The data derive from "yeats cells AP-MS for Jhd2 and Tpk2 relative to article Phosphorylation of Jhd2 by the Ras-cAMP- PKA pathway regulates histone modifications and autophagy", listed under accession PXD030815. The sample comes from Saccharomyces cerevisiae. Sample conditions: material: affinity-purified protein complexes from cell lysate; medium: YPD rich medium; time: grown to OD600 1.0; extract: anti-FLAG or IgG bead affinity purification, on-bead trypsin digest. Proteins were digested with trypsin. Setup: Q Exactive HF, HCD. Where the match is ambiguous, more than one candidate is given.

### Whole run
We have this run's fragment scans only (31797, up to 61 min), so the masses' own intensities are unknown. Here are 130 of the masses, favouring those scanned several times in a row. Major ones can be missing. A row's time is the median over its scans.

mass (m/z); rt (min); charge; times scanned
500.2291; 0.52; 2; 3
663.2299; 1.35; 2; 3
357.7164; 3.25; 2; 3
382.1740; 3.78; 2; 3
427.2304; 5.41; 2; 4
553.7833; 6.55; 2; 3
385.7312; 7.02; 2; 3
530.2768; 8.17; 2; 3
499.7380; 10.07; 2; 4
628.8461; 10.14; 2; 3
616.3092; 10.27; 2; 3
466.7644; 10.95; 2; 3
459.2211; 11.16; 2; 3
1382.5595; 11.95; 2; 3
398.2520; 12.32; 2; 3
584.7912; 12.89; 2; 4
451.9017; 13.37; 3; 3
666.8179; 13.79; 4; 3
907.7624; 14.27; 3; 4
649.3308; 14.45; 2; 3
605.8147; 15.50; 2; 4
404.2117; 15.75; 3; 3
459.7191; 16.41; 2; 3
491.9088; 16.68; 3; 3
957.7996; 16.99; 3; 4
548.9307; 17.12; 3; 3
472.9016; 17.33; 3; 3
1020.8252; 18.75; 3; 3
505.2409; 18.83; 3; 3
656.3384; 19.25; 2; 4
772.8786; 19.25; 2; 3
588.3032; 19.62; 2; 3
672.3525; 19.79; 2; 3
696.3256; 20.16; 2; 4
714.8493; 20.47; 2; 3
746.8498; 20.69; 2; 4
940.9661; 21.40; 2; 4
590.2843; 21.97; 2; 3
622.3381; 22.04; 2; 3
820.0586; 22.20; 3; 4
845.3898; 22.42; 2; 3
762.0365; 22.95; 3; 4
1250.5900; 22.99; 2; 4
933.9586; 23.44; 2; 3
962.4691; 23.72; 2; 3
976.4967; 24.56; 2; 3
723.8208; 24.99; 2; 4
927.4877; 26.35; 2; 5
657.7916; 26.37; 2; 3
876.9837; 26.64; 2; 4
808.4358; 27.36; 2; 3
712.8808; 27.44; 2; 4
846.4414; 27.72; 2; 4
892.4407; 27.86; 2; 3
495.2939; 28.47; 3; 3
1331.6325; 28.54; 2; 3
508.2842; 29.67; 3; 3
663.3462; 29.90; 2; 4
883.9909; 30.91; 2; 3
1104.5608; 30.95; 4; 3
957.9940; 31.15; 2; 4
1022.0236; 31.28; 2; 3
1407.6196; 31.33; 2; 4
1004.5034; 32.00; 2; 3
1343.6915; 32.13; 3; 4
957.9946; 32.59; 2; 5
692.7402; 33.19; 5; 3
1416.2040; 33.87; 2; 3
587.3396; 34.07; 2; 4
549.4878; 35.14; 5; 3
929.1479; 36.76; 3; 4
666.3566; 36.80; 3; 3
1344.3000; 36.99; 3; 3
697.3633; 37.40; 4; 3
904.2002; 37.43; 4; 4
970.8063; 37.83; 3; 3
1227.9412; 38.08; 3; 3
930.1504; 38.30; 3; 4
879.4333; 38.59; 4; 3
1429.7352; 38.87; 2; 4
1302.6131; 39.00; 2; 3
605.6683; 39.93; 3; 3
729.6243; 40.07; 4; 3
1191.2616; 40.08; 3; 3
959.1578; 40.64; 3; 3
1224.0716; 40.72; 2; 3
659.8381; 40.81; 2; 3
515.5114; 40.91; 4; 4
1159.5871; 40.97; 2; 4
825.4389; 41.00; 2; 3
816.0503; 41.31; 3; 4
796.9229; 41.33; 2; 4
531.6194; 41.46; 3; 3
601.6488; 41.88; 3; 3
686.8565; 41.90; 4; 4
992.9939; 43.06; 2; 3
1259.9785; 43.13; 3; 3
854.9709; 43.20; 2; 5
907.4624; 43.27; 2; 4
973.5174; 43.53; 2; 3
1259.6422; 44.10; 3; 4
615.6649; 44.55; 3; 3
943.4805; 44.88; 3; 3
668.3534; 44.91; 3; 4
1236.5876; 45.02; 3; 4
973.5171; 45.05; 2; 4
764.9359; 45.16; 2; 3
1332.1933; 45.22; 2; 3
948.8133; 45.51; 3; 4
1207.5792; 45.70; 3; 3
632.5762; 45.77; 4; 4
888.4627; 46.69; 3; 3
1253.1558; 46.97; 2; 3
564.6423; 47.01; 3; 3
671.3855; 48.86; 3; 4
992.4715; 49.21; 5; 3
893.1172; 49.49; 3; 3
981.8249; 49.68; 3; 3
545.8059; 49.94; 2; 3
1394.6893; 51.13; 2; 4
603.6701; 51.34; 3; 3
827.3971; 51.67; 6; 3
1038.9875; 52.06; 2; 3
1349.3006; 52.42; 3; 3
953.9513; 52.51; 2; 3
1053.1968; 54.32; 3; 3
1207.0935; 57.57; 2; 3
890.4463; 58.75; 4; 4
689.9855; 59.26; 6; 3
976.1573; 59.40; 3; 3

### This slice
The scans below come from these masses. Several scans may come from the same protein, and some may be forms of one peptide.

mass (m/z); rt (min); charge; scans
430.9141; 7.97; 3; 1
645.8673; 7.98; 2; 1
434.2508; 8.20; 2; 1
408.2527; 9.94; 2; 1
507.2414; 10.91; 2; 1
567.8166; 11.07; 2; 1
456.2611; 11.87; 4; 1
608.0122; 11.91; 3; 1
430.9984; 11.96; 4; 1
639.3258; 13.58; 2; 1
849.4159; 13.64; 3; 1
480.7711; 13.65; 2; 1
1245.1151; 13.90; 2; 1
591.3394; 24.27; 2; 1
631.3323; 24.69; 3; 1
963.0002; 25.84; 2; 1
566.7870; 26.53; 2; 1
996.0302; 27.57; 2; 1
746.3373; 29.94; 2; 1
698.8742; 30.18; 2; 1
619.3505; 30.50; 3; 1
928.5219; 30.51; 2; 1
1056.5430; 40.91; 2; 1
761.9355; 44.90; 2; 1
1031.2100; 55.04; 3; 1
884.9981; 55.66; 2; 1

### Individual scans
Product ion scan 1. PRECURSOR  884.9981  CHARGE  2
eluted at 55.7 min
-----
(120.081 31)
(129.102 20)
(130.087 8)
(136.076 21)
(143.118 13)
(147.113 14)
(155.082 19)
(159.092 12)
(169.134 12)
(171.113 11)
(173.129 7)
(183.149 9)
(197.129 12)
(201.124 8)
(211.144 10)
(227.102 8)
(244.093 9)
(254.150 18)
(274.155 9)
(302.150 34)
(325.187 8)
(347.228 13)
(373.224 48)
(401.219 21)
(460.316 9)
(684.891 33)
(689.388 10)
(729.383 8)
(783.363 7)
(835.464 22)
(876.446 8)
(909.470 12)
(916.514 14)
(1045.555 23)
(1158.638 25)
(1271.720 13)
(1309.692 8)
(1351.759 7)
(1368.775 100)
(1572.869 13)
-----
Proposed peptides: {"VPGFPLLENLNDISLK": "99%"}
Matched peaks: y1 = 147.113 | y3 = 347.228 | y4 = 460.316 | y6 = 689.388 | y8 = 916.514 | y9 = 1045.555 | y10 = 1158.638 | y11 = 1271.720 | y12 = 1368.775 | y12++ = 684.891 | y14 = 1572.869 | y15++ = 835.464 | b2 = 197.129 | b3 = 254.150 | b4 = 401.219 | b12 = 1309.692 | y1-H2O = 129.102 | y1-NH3 = 130.087 | y12-NH3 = 1351.759 | a2 = 169.134 | a4 = 373.224 | int. PG = 155.082 | int. IS-CO = 173.129 | int. PL-CO = 183.149 | int. IS = 201.124 | int. PL = 211.144 | int. EN = 244.093 | int. PGF = 302.150 | immonium F = 120.081

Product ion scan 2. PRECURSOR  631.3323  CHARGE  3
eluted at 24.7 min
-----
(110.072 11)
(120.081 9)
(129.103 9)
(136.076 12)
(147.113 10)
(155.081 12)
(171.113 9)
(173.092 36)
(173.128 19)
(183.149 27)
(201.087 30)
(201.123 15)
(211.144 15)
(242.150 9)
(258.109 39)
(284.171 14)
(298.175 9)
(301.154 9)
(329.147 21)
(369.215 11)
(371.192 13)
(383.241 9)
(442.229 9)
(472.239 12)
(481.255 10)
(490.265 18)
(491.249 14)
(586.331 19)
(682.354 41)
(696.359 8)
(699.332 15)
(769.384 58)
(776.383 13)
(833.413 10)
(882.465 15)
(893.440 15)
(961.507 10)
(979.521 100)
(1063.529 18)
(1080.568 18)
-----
Proposed peptides: {"AEGAIAADLTPISPSDVHK": "99%"}
Matched peaks: y1 = 147.113 | y2 = 284.171 | y3 = 383.241 | y6 = 682.354 | y7 = 769.384 | y8 = 882.465 | y9 = 979.521 | y9++ = 490.265 | y10 = 1080.568 | b2 = 201.087 | b3 = 258.109 | b4 = 329.147 | b5 = 442.229 | b8 = 699.332 | y1-H2O = 129.103 | y9-H2O = 961.507 | y9-H2O++ = 481.255 | a2 = 173.092 | a4 = 301.154 | int. IS-CO = 173.128 | int. PI-CO = 183.149 | int. IS = 201.123 | int. PI = 211.144 | int. GAI = 242.150 | int. PIS = 298.175 | int. EGAI = 371.192 | immonium H = 110.072

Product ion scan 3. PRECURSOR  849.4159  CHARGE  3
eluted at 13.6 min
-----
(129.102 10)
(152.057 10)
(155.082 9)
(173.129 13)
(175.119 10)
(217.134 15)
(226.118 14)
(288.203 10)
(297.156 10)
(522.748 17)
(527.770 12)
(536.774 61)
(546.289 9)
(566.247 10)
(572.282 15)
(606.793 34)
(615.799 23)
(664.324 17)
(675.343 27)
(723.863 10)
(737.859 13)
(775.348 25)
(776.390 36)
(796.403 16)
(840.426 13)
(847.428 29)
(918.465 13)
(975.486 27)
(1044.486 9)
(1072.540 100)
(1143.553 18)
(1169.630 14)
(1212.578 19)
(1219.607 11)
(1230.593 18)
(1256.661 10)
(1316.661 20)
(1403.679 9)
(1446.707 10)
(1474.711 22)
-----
Proposed peptides: {"[+57.0215]-VETHNHPTAVSPFPGAATGSGGEIR": "35%", "VETHNH[+57.0215]PTAVSPFPGAATGSGGEIR": "15%", "VETH[+57.0215]NHPTAVSPFPGAATGSGGEIR": "10%", "VE[+57.0215]THNHPTAVSPFPGAATGSGGEIR": "10%"}
Localization is not certain.
Matched peaks (first sequence): y1 = 175.119 | y2 = 288.203 | y7 = 675.343 | y8 = 776.390 | y9 = 847.428 | y10 = 918.465 | y11 = 975.486 | y12 = 1072.540 | y12++ = 536.774 | y13 = 1219.607 | y14 = 1316.661 | b6 = 775.348 | b9 = 1044.486 | b9++ = 522.748 | b10 = 1143.553 | b10++ = 572.282 | b11 = 1230.593 | b11++ = 615.799 | b12++ = 664.324 | b13 = 1474.711 | b13++ = 737.859 | y12-H2O++ = 527.770 | b11-H2O = 1212.578 | b11-H2O++ = 606.793 | a1 = 129.102 | a13 = 1446.707 | int. PG = 155.082 | int. PGA = 226.118 | int. PGAA = 297.156

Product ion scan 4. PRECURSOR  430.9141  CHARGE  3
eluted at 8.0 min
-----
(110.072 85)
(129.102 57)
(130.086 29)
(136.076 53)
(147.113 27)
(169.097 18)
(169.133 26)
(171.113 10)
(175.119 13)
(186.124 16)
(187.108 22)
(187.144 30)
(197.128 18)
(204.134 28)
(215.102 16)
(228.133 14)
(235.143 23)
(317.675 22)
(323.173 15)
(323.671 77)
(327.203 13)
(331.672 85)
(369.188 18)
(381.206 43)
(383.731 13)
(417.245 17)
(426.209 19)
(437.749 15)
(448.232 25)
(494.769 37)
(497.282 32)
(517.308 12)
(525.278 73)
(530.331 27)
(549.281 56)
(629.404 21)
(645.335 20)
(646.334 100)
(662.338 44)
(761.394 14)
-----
Proposed peptides: {"RPDGVHVINVGK": "99%"}
Matched peaks: y1 = 147.113 | y2 = 204.134 | y4 = 417.245 | y5 = 530.331 | y6 = 629.404 | y7++ = 383.731 | b3 = 369.188 | b4 = 426.209 | b5 = 525.278 | b6 = 662.338 | b6++ = 331.672 | b7++ = 381.206 | b8++ = 437.749 | b9++ = 494.769 | y1-H2O = 129.102 | y1-NH3 = 130.086 | y2-H2O = 186.124 | y2-NH3 = 187.108 | a5 = 497.282 | int. IN = 228.133 | int. VIN = 327.203 | immonium H = 110.072

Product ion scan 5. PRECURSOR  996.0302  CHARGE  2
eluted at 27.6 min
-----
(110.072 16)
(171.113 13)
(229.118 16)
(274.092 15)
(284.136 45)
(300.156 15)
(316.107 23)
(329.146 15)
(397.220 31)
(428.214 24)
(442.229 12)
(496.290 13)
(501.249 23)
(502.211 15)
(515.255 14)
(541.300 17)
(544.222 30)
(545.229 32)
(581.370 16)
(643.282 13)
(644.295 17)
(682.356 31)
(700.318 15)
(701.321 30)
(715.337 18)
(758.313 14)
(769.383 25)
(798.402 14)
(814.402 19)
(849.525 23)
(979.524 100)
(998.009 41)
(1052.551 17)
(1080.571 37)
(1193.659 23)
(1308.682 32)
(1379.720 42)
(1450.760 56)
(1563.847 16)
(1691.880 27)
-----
Against scan 2, this peptide measures about 99.07 Da heavier. Recurring here: scan 2's y6, y7, y9 and y10. Moved by the same mass: that scan's b2 to 300.156 (b3 here), b4 to 428.214 (b5 here), b5 to 541.300 (b6 here), b8 to 798.402 (b9 here).
Proposed peptides: {"VAEGAIAADLTPISPSDVHK": "99%"}
Matched peaks: y6 = 682.356 | y7 = 769.383 | y9 = 979.524 | y10 = 1080.571 | y11 = 1193.659 | y12 = 1308.682 | y13 = 1379.720 | y14 = 1450.760 | y15 = 1563.847 | y17 = 1691.880 | b2 = 171.113 | b3 = 300.156 | b5 = 428.214 | b6 = 541.300 | b9 = 798.402 | int. DL = 229.118 | int. AEGA = 329.146 | immonium H = 110.072

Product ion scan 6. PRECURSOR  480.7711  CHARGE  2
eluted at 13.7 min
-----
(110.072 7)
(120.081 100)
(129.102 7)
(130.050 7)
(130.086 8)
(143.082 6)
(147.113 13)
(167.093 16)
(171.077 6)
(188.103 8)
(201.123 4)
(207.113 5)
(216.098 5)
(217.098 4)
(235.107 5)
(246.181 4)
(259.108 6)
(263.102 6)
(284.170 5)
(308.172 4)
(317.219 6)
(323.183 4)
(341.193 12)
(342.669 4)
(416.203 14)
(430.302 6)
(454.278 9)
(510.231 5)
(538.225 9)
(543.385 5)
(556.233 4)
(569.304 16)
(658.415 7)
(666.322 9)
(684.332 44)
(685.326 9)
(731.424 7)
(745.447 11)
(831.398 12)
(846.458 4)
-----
Proposed peptides: {"NTSDILAVK": "99%"}
Matched peaks: y1 = 147.113 | y2 = 246.181 | y3 = 317.219 | y4 = 430.302 | y5 = 543.385 | y6 = 658.415 | y7 = 745.447 | b2 = 216.098 | y1-H2O = 129.102 | y1-NH3 = 130.086 | a2 = 188.103

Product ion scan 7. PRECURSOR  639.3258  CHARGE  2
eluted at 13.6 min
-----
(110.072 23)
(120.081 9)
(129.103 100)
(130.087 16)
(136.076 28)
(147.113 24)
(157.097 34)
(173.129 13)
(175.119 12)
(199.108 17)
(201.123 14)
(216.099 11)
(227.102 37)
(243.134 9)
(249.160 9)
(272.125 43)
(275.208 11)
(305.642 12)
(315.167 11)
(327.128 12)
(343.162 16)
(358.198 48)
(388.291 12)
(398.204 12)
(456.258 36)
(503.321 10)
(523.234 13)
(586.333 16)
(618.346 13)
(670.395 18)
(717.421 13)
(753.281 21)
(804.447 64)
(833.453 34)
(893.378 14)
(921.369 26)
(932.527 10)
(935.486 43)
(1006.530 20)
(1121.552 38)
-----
Proposed peptides: {"GVDAMSVDDLKK": "99%"}
Matched peaks: y1 = 147.113 | y2 = 275.208 | y3 = 388.291 | y4 = 503.321 | y5 = 618.346 | y6 = 717.421 | y7 = 804.447 | y8 = 935.486 | y9 = 1006.530 | y10 = 1121.552 | b2 = 157.097 | b3 = 272.125 | b4 = 343.162 | y1-NH3 = 130.087 | a2 = 129.103 | a4 = 315.167

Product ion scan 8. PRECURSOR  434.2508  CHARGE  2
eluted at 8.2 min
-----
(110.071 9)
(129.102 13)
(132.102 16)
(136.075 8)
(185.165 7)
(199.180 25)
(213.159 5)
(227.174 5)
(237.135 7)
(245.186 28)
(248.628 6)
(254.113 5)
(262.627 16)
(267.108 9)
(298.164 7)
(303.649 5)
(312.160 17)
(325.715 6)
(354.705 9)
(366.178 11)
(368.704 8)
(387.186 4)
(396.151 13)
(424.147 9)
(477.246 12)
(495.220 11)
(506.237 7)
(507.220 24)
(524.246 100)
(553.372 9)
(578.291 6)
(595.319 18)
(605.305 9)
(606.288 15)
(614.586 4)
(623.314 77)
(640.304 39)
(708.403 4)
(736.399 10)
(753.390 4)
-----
Proposed peptides: {"EHVKELL": "85%"}
Matched peaks: y1 = 132.102 | y2 = 245.186 | b2 = 267.108 | b3 = 366.178 | b5 = 623.314 | b5++ = 312.160 | b6 = 736.399 | b6++ = 368.704 | y2-H2O = 227.174 | b4-NH3 = 477.246 | b5-H2O = 605.305 | b5-NH3 = 606.288 | b5-NH3++ = 303.649 | a5 = 595.319 | a6 = 708.403 | immonium H = 110.071

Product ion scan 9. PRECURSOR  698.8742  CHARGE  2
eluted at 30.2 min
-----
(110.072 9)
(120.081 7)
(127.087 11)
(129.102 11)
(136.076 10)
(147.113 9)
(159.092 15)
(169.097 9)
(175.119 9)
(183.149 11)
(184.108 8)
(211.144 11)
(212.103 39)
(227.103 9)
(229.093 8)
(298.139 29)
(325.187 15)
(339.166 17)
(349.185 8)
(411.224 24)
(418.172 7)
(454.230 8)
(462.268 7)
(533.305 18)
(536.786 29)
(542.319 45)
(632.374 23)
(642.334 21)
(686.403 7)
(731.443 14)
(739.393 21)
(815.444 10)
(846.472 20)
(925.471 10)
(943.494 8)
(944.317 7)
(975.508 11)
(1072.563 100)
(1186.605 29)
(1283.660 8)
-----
Proposed peptides: {"IPNPEDVVAISSR": "99%"}
Matched peaks: y1 = 175.119 | y3 = 349.185 | y4 = 462.268 | y5 = 533.305 | y6 = 632.374 | y7 = 731.443 | y8 = 846.472 | y9 = 975.508 | y10 = 1072.563 | y10++ = 536.786 | y11 = 1186.605 | y12 = 1283.660 | y12++ = 642.334 | b2 = 211.144 | b3 = 325.187 | a2 = 183.149 | int. PN-CO = 184.108 | int. PN = 212.103 | int. PE = 227.103

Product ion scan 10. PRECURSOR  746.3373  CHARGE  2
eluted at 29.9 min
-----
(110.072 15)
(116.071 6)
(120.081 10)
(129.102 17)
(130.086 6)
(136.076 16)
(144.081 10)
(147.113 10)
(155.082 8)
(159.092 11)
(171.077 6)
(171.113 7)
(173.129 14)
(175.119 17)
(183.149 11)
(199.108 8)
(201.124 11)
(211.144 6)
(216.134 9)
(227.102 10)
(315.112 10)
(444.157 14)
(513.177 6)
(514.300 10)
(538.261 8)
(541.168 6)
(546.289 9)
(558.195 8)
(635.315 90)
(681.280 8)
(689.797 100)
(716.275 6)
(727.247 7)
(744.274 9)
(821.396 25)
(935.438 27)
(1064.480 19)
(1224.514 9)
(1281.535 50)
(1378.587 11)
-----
Proposed peptides: {"IPGC[+57.0215]ENWPSFER": "99%"}
Matched peaks: y1 = 175.119 | y4 = 538.261 | y5 = 635.315 | y6 = 821.396 | y7 = 935.438 | y8 = 1064.480 | y9 = 1224.514 | y10 = 1281.535 | y11 = 1378.587 | y11++ = 689.797 | b2 = 211.144 | y11-NH3++ = 681.280 | a2 = 183.149 | int. PG = 155.082 | int. PGC[+57.0215] = 315.112 | int. PGC[+57.0215]E = 444.157 | int. PGC[+57.0215]EN = 558.195 | int. PGC[+57.0215]ENW = 744.274 | immonium F = 120.081 | immonium W = 159.092

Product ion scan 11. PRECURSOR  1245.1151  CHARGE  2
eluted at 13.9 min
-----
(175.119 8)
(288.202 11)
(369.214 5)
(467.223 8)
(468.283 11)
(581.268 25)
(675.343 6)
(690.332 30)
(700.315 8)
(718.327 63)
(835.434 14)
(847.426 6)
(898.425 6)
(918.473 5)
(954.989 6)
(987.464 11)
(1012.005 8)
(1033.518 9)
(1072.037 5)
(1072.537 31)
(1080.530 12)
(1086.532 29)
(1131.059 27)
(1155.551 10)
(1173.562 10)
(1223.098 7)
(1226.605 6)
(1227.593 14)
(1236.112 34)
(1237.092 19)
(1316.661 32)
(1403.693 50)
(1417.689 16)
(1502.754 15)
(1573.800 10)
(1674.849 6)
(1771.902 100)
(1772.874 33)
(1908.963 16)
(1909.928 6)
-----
Proposed peptides: {"VETHNHPTAVSPFPGAATGSGGEIR": "99%"}
Matched peaks: y1 = 175.119 | y2 = 288.202 | y7 = 675.343 | y9 = 847.426 | y10 = 918.473 | y12 = 1072.537 | y14 = 1316.661 | y15 = 1403.693 | y16 = 1502.754 | y17 = 1573.800 | y18 = 1674.849 | y19 = 1771.902 | y20 = 1908.963 | y20++ = 954.989 | y21++ = 1012.005 | y22++ = 1080.530 | y23++ = 1131.059 | b4 = 467.223 | b5 = 581.268 | b6 = 718.327 | b9 = 987.464 | b10 = 1086.532 | b11 = 1173.562 | b13 = 1417.689 | b6-H2O = 700.315 | b8-H2O = 898.425 | b11-H2O = 1155.551 | a6 = 690.332 | p-H2O++ = 1236.112 | int. PTAV = 369.214

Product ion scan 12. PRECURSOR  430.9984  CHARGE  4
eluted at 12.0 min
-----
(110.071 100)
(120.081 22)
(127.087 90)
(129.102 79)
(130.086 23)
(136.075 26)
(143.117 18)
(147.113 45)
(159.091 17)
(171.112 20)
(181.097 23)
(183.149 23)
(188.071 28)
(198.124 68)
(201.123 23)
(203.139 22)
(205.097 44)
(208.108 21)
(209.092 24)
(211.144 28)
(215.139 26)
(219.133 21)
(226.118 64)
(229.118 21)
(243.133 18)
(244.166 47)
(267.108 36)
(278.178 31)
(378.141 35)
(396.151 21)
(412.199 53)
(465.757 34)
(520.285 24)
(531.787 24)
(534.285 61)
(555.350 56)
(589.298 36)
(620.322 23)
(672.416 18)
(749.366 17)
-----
Proposed peptides: {"HEEPKPLVHVPLTPK": "99%"}
Matched peaks: y1 = 147.113 | y2 = 244.166 | y5 = 555.350 | y5++ = 278.178 | b2 = 267.108 | b3 = 396.151 | b8++ = 465.757 | b9++ = 534.285 | y1-H2O = 129.102 | y1-NH3 = 130.086 | b3-H2O = 378.141 | int. PKPLVH = 672.416 | immonium H = 110.071

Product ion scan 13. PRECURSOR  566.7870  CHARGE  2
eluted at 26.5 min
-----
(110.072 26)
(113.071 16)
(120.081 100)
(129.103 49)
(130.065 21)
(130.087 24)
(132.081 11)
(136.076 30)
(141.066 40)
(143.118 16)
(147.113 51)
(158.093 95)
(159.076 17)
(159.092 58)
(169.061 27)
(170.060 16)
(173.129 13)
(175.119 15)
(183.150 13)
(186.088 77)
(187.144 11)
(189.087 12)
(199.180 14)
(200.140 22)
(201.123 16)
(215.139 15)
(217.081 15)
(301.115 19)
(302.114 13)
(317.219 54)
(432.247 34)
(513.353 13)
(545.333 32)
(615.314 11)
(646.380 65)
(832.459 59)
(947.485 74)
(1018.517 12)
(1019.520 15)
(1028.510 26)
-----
Proposed peptides: {"NADWTIDGIK": "99%"}
Matched peaks: y1 = 147.113 | y3 = 317.219 | y4 = 432.247 | y5 = 545.333 | y6 = 646.380 | y7 = 832.459 | y8 = 947.485 | y9 = 1018.517 | b2 = 186.088 | b3 = 301.115 | y1-H2O = 129.103 | y1-NH3 = 130.087 | b2-NH3 = 169.061 | a2 = 158.093 | int. TI-CO = 187.144 | int. TI = 215.139 | int. DW = 302.114 | immonium W = 159.092 | y9 isotope = 1019.520

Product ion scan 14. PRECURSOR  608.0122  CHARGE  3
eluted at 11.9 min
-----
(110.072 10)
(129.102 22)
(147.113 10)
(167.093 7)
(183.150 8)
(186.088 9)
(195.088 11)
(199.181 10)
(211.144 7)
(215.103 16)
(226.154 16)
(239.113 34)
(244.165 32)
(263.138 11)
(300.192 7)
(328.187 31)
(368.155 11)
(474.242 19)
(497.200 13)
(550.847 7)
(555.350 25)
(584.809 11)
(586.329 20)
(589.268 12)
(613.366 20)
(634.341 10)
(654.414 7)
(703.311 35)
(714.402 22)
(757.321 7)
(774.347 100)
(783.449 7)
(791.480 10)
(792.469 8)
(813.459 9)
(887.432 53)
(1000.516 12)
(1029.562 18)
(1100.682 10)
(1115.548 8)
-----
Relative to scan 12, this peptide measures about 101.05 Da heavier. Recurring here: scan 12's y1, y2 and y5. Shifted by that mass, divided by the ion's charge: that scan's b2 to 368.155 (b3 here), b3 to 497.200 (b4 here), b9++ to 584.809 (b10++ here).
Proposed peptides: {"THEEPKPLVHVPLTPK": "99%"}
Matched peaks: y1 = 147.113 | y2 = 244.165 | y5 = 555.350 | y6 = 654.414 | y7 = 791.480 | y10 = 1100.682 | y10++ = 550.847 | y14++ = 792.469 | b2 = 239.113 | b3 = 368.155 | b4 = 497.200 | b10++ = 584.809 | b11++ = 634.341 | y1-H2O = 129.102 | y2-H2O = 226.154 | y3-NH3 = 328.187 | y14-H2O++ = 783.449 | immonium H = 110.072

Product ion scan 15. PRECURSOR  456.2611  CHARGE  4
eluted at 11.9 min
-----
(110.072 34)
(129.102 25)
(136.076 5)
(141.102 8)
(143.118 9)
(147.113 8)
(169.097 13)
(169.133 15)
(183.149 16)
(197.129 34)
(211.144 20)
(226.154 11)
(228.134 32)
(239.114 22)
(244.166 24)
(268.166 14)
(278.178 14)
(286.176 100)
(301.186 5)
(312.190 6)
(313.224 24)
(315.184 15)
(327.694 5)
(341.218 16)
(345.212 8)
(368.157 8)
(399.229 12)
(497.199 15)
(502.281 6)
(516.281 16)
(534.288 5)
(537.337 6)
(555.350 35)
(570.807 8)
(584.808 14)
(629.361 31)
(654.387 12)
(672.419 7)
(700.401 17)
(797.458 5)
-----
Same neutral mass as scan 14, at another charge and at about the same time. Recurring here: that scan's b2, b3, b4, b10++, y1, y2 and y5.
Proposed peptides: {"THEEPKPLVHVPLTPK": "99%"}
Matched peaks: y1 = 147.113 | y2 = 244.166 | y3 = 345.212 | y5 = 555.350 | y5++ = 278.178 | b2 = 239.114 | b3 = 368.157 | b4 = 497.199 | b9++ = 516.281 | b10++ = 584.808 | y1-H2O = 129.102 | y2-H2O = 226.154 | y5-H2O = 537.337 | int. PLT = 312.190 | int. PKPLVH = 672.419 | immonium H = 110.072

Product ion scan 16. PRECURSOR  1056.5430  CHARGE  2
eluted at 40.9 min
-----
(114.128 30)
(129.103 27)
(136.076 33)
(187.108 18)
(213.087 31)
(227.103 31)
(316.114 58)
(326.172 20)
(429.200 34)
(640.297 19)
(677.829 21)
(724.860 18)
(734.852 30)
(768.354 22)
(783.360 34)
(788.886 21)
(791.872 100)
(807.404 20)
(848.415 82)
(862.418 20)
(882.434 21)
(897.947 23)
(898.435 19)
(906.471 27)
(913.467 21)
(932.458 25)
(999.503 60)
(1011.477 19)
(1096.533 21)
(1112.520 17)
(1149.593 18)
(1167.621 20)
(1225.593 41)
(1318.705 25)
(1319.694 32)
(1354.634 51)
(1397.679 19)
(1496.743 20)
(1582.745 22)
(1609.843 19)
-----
Proposed peptides: {"KHLSETADETLENNIVSVL": "99%"}
Matched peaks: b8 = 882.434 | b9 = 1011.477 | b10 = 1112.520 | b11 = 1225.593 | b12 = 1354.634 | b12++ = 677.829 | b13++ = 734.852 | b14 = 1582.745 | b14++ = 791.872 | b15++ = 848.415 | b16++ = 897.947 | b14-NH3++ = 783.360 | b17-H2O++ = 932.458 | int. VS = 187.108 | int. ADE = 316.114

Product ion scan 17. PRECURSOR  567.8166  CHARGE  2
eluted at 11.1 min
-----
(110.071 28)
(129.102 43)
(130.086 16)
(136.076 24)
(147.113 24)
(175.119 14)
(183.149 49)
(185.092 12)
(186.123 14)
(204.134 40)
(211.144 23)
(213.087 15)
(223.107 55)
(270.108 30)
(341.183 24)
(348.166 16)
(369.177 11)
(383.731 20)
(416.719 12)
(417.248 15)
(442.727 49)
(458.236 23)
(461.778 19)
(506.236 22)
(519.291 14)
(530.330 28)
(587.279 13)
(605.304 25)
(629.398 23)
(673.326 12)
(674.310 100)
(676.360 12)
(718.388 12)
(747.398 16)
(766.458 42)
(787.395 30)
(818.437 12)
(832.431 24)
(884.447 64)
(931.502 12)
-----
Against scan 4, the neutral mass is about 156.10 Da lighter. Shared peaks include scan 4's y1, y2, y4, y5, y6 and y7++. Shifted by that mass, divided by the ion's charge: scan 4's b3 to 213.087 (b2 here), b4 to 270.108 (b3 here), b5 to 369.177 (b4 here), b6 to 506.236 (b5 here), b9++ to 416.719 (b8++ here).
Proposed peptides: {"PDGVHVINVGK": "99%"}
Matched peaks: y1 = 147.113 | y2 = 204.134 | y4 = 417.248 | y5 = 530.330 | y6 = 629.398 | y7 = 766.458 | y7++ = 383.731 | y9++ = 461.778 | y10++ = 519.291 | b2 = 213.087 | b3 = 270.108 | b4 = 369.177 | b5 = 506.236 | b6 = 605.304 | b7 = 718.388 | b8 = 832.431 | b8++ = 416.719 | b9 = 931.502 | y1-H2O = 129.102 | y1-NH3 = 130.086 | y2-H2O = 186.123 | a2 = 185.092 | a4 = 341.183 | immonium H = 110.071

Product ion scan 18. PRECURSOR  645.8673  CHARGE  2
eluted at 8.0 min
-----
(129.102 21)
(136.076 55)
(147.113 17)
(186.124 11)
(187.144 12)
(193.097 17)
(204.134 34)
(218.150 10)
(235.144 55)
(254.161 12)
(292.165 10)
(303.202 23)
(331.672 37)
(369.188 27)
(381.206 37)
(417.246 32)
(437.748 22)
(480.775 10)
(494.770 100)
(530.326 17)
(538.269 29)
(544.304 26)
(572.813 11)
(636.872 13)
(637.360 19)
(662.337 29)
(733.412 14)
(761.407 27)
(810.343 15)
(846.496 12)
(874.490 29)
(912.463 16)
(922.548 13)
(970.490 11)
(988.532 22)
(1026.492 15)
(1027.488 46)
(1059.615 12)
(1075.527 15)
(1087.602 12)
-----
The same neutral mass as scan 4, in a different charge state and at about the same time. Recurring here: scan 4's b6++, b7++, b8++, b9++, y1, y2, y4 and y5.
Proposed peptides: {"RPDGVHVINVGK": "99%"}
Matched peaks: y1 = 147.113 | y2 = 204.134 | y3 = 303.202 | y4 = 417.246 | y5 = 530.326 | y9 = 922.548 | b2 = 254.161 | b3 = 369.188 | b6 = 662.337 | b6++ = 331.672 | b7 = 761.407 | b7++ = 381.206 | b8 = 874.490 | b8++ = 437.748 | b9 = 988.532 | b9++ = 494.770 | b10 = 1087.602 | b10++ = 544.304 | b11++ = 572.813 | y1-H2O = 129.102 | y2-H2O = 186.124 | a7 = 733.412 | a8 = 846.496 | p-NH3++ = 637.360

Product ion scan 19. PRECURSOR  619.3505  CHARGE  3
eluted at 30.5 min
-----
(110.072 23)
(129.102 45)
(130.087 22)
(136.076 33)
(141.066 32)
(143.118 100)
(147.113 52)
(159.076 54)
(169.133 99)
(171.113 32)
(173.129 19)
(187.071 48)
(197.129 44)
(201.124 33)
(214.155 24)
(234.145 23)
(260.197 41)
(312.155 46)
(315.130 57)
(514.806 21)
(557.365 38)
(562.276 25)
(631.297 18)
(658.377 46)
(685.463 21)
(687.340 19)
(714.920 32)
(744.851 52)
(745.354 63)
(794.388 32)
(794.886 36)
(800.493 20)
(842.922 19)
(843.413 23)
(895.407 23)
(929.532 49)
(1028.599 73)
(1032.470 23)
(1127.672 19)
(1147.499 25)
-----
Proposed peptides: {"GEQILSTVVEDKPLLSK": "99%"}
Matched peaks: y1 = 147.113 | y2 = 234.145 | y5 = 557.365 | y6 = 685.463 | y7 = 800.493 | y8 = 929.532 | y9 = 1028.599 | y9++ = 514.806 | y10 = 1127.672 | y12++ = 658.377 | y13++ = 714.920 | b2 = 187.071 | b3 = 315.130 | y1-H2O = 129.102 | y1-NH3 = 130.087 | a2 = 159.076

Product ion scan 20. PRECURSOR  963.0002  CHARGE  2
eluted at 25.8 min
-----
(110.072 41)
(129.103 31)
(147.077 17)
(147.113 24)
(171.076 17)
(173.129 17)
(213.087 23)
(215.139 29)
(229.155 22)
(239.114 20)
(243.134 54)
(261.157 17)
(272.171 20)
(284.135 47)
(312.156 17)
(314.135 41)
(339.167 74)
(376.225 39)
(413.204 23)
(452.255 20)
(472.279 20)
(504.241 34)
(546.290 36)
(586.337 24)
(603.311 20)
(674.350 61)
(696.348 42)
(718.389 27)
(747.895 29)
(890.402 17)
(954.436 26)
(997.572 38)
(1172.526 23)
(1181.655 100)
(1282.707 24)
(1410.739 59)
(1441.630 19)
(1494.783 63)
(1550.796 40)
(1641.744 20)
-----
Proposed peptides: {"LESTPDTPSPLIAVNENK": "99%"}
Matched peaks: y1 = 147.113 | y2 = 261.157 | y4 = 504.241 | y5 = 603.311 | y6 = 674.350 | y9 = 997.572 | y11 = 1181.655 | y12 = 1282.707 | y14 = 1494.783 | y14++ = 747.895 | b2 = 243.134 | y1-H2O = 129.103 | b3-H2O = 312.156 | b4-H2O = 413.204 | a2 = 215.139 | int. PD = 213.087 | int. TPD = 314.135

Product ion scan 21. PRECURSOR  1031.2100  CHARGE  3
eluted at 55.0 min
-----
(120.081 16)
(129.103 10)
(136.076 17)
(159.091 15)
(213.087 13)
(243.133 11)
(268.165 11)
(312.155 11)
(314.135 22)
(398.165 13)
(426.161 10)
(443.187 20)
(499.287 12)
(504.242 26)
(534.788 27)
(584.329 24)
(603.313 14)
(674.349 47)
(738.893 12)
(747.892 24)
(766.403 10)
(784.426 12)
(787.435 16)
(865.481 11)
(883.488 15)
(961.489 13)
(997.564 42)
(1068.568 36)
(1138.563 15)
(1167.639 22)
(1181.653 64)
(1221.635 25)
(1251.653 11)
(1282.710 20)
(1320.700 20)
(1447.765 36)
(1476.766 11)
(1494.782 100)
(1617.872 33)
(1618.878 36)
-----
Against scan 20, the neutral mass is about 1166.62 Da heavier. Recurring here: scan 20's y4, y5, y6, y9, y11, y12, y14 and y14++.
Proposed peptides: {"ATLQGLEAVNAVLESTPDTPSPLIAVNENK": "90%"}
Matched peaks: y4 = 504.242 | y5 = 603.313 | y6 = 674.349 | y7 = 787.435 | y9 = 997.564 | y9++ = 499.287 | y11 = 1181.653 | y12 = 1282.710 | y14 = 1494.782 | y14++ = 747.892 | b6 = 584.329 | b8 = 784.426 | b9 = 883.488 | b11 = 1068.568 | b12 = 1167.639 | y1-H2O = 129.103 | y14-H2O = 1476.766 | y14-H2O++ = 738.893 | b3-H2O = 268.165 | b8-H2O = 766.403 | b9-H2O = 865.481 | int. PD = 213.087 | int. LE = 243.133 | int. TPD = 314.135

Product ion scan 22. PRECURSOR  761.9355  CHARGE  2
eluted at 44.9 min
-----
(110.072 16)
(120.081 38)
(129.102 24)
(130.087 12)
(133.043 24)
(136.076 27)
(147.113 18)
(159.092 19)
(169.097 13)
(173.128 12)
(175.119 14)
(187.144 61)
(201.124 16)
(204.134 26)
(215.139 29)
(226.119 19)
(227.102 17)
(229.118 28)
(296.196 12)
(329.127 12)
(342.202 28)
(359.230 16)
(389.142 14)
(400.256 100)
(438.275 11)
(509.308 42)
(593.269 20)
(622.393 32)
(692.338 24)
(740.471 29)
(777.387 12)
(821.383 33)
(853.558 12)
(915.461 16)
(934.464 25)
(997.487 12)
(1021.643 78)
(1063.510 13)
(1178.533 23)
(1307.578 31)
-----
Proposed peptides: {"LDLC[+57.0215]PALGVAIPVGK": "99%"}
Matched peaks: y1 = 147.113 | y2 = 204.134 | y4 = 400.256 | y8 = 740.471 | y9 = 853.558 | y11 = 1021.643 | b2 = 229.118 | b3 = 342.202 | y1-H2O = 129.102 | y1-NH3 = 130.087 | a2 = 201.124 | int. C[+57.0215]PA = 329.127 | int. PALGV = 438.275 | int. PALGVA = 509.308 | immonium C(cam) = 133.043

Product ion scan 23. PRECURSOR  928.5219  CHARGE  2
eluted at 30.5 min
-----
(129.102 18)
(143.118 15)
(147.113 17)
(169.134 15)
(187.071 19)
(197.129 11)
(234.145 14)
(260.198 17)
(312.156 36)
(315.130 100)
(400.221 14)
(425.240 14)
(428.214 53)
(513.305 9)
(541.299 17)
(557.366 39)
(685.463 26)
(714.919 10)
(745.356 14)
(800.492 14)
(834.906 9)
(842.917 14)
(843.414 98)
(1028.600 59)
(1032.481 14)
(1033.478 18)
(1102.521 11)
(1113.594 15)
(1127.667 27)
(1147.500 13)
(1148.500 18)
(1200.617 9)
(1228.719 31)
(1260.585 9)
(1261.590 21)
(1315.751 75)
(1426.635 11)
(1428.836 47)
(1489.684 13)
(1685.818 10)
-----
Same neutral mass as scan 19, in a different charge state and at about the same time. Recurring here: scan 19's y1, y2, y5, y6, y7, y9, y10 and y13++.
Proposed peptides: {"GEQILSTVVEDKPLLSK": "99%"}
Matched peaks: y1 = 147.113 | y2 = 234.145 | y5 = 557.366 | y6 = 685.463 | y7 = 800.492 | y9 = 1028.600 | y10 = 1127.667 | y11 = 1228.719 | y12 = 1315.751 | y13 = 1428.836 | y13++ = 714.919 | b2 = 187.071 | b3 = 315.130 | b4 = 428.214 | b5 = 541.299 | y1-H2O = 129.102 | a4 = 400.221 | a5 = 513.305

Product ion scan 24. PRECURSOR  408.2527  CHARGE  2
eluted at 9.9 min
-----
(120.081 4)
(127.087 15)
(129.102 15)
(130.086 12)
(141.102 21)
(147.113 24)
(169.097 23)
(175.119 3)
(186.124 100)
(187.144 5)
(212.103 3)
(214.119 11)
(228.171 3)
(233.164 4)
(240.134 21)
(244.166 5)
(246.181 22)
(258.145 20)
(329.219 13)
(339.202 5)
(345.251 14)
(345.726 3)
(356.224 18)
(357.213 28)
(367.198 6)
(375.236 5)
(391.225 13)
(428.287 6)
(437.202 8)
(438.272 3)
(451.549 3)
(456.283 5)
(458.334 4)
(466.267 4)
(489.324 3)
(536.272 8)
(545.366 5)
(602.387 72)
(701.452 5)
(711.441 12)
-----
Proposed peptides: {"NVGSLVVK": "99%"}
Matched peaks: y1 = 147.113 | y2 = 246.181 | y3 = 345.251 | y4 = 458.334 | y5 = 545.366 | y6 = 602.387 | y7 = 701.452 | b2 = 214.119 | y1-H2O = 129.102 | y1-NH3 = 130.086 | y2-H2O = 228.171 | a2 = 186.124 | int. GSL-H2O = 240.134 | int. GSL = 258.145 | int. VGSL = 357.213

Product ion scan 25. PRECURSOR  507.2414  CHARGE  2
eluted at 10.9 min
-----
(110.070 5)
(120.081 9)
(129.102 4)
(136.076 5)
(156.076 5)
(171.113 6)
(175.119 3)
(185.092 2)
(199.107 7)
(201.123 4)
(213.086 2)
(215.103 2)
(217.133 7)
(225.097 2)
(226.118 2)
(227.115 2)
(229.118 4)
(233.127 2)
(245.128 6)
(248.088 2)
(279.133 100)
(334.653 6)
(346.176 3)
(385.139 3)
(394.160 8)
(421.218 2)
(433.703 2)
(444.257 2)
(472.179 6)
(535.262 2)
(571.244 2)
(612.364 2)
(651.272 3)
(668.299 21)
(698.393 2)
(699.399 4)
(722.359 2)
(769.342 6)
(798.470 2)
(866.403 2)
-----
Proposed peptides: {"FPTPVSHND": "90%"}
Matched peaks: y2 = 248.088 | y3 = 385.139 | y4 = 472.179 | y5 = 571.244 | y6 = 668.299 | y6++ = 334.653 | y7 = 769.342 | y8 = 866.403 | y8++ = 433.703 | b2 = 245.128 | b3 = 346.176 | y6-NH3 = 651.272 | b2-H2O = 227.115 | a2 = 217.133 | int. PVSH = 421.218 | int. PVSHN = 535.262 | immonium H = 110.070 | immonium F = 120.081

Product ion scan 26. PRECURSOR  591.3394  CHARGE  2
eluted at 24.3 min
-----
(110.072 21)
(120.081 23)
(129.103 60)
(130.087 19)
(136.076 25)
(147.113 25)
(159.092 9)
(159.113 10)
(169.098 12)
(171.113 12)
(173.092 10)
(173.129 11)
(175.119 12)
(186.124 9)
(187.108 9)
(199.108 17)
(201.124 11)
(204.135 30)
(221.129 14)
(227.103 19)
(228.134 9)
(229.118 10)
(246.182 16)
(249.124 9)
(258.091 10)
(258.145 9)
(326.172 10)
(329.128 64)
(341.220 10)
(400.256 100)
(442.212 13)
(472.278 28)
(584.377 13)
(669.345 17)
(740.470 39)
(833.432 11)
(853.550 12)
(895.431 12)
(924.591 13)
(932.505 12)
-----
Compared with scan 22, this peptide measures about 341.19 Da lighter. Recurring here: that scan's y1, y2, y4, y8 and y9.
Proposed peptides: {"C[+57.0215]PALGVAIPVGK": "99%"}
Matched peaks: y1 = 147.113 | y2 = 204.135 | y4 = 400.256 | y6 = 584.377 | y8 = 740.470 | y9 = 853.550 | y10 = 924.591 | b2 = 258.091 | b3 = 329.128 | b4 = 442.212 | b7 = 669.345 | y1-H2O = 129.103 | y1-NH3 = 130.087 | y2-H2O = 186.124 | y2-NH3 = 187.108 | int. PA = 169.098 | int. LG = 171.113 | int. GVA = 228.134 | int. ALGV = 341.220

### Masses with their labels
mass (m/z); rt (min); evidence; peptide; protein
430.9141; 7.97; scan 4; RPDGVHVINVGK; RPS0B (or a close relative)
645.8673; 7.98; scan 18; RPDGVHVINVGK; RPS0B (or a close relative)
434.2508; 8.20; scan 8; EHVKELL; RPL1A
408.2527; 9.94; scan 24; NVGSLVVK; RPL1A
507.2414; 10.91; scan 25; FPTPVSHND; RPL1A
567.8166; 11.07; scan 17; PDGVHVINVGK; RPS0B (or a close relative)
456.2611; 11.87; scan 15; THEEPKPLVHVPLTPK; ADE6
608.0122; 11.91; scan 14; THEEPKPLVHVPLTPK; ADE6
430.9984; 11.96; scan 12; HEEPKPLVHVPLTPK; ADE6
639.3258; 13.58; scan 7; GVDAMSVDDLKK; RPL1A
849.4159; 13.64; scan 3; [+57.0215]-VETHNHPTAVSPFPGAATGSGGEIR (only a guess); ADE6, if the peptide is right
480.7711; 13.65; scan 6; NTSDILAVK; PFK2
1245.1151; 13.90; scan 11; VETHNHPTAVSPFPGAATGSGGEIR; ADE6
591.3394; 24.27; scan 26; C[+57.0215]PALGVAIPVGK; ADE6
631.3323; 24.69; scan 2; AEGAIAADLTPISPSDVHK; PFK2
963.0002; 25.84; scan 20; LESTPDTPSPLIAVNENK; PFK2
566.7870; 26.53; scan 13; NADWTIDGIK; ADE6
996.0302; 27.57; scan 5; VAEGAIAADLTPISPSDVHK; PFK2
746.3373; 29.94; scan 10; IPGC[+57.0215]ENWPSFER; ADE6
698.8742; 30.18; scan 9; IPNPEDVVAISSR; RPS0B (or a close relative)
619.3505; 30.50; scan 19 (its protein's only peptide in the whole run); GEQILSTVVEDKPLLSK; SMB1 (rests on one peptide)
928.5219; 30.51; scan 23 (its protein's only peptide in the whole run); GEQILSTVVEDKPLLSK; SMB1 (rests on one peptide)
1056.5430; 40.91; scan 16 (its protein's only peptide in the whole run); KHLSETADETLENNIVSVL; RPN11 (rests on one peptide)
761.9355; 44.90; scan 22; LDLC[+57.0215]PALGVAIPVGK; ADE6
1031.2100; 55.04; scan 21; ATLQGLEAVNAVLESTPDTPSPLIAVNENK; PFK2
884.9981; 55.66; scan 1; VPGFPLLENLNDISLK; ADE6

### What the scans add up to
- Scans 1, 10, 11, 12, 13, 14, 15, 22 and 26: 8 peptides of Phosphoribosylformylglycinamidine synthase (ADE6, P38972). These scans cover residues 144-159, 182-197, 260-269, 331-355, 806-820 and 1200-1211 of its 1358 residues. Scan 3 may belong here too.
- Scans 2, 5, 6, 20 and 21: 5 peptides of ATP-dependent 6-phosphofructokinase subunit beta (PFK2, P16862). These scans cover residues 98-106, 445-464 and 496-525 of its 959 residues.
- Scans 4, 9, 17 and 18: 3 peptides of Small ribosomal subunit protein uS2B (RPS0B, P46654). These scans cover residues 41-52 and 67-79 of its 252 residues. Each could also come from a close relative.
- Scans 7, 8, 24 and 25: 4 peptides of Large ribosomal subunit protein uL1A (RPL1A, P0CX43). These scans cover residues 11-17, 81-92, 134-142 and 200-207 of its 217 residues.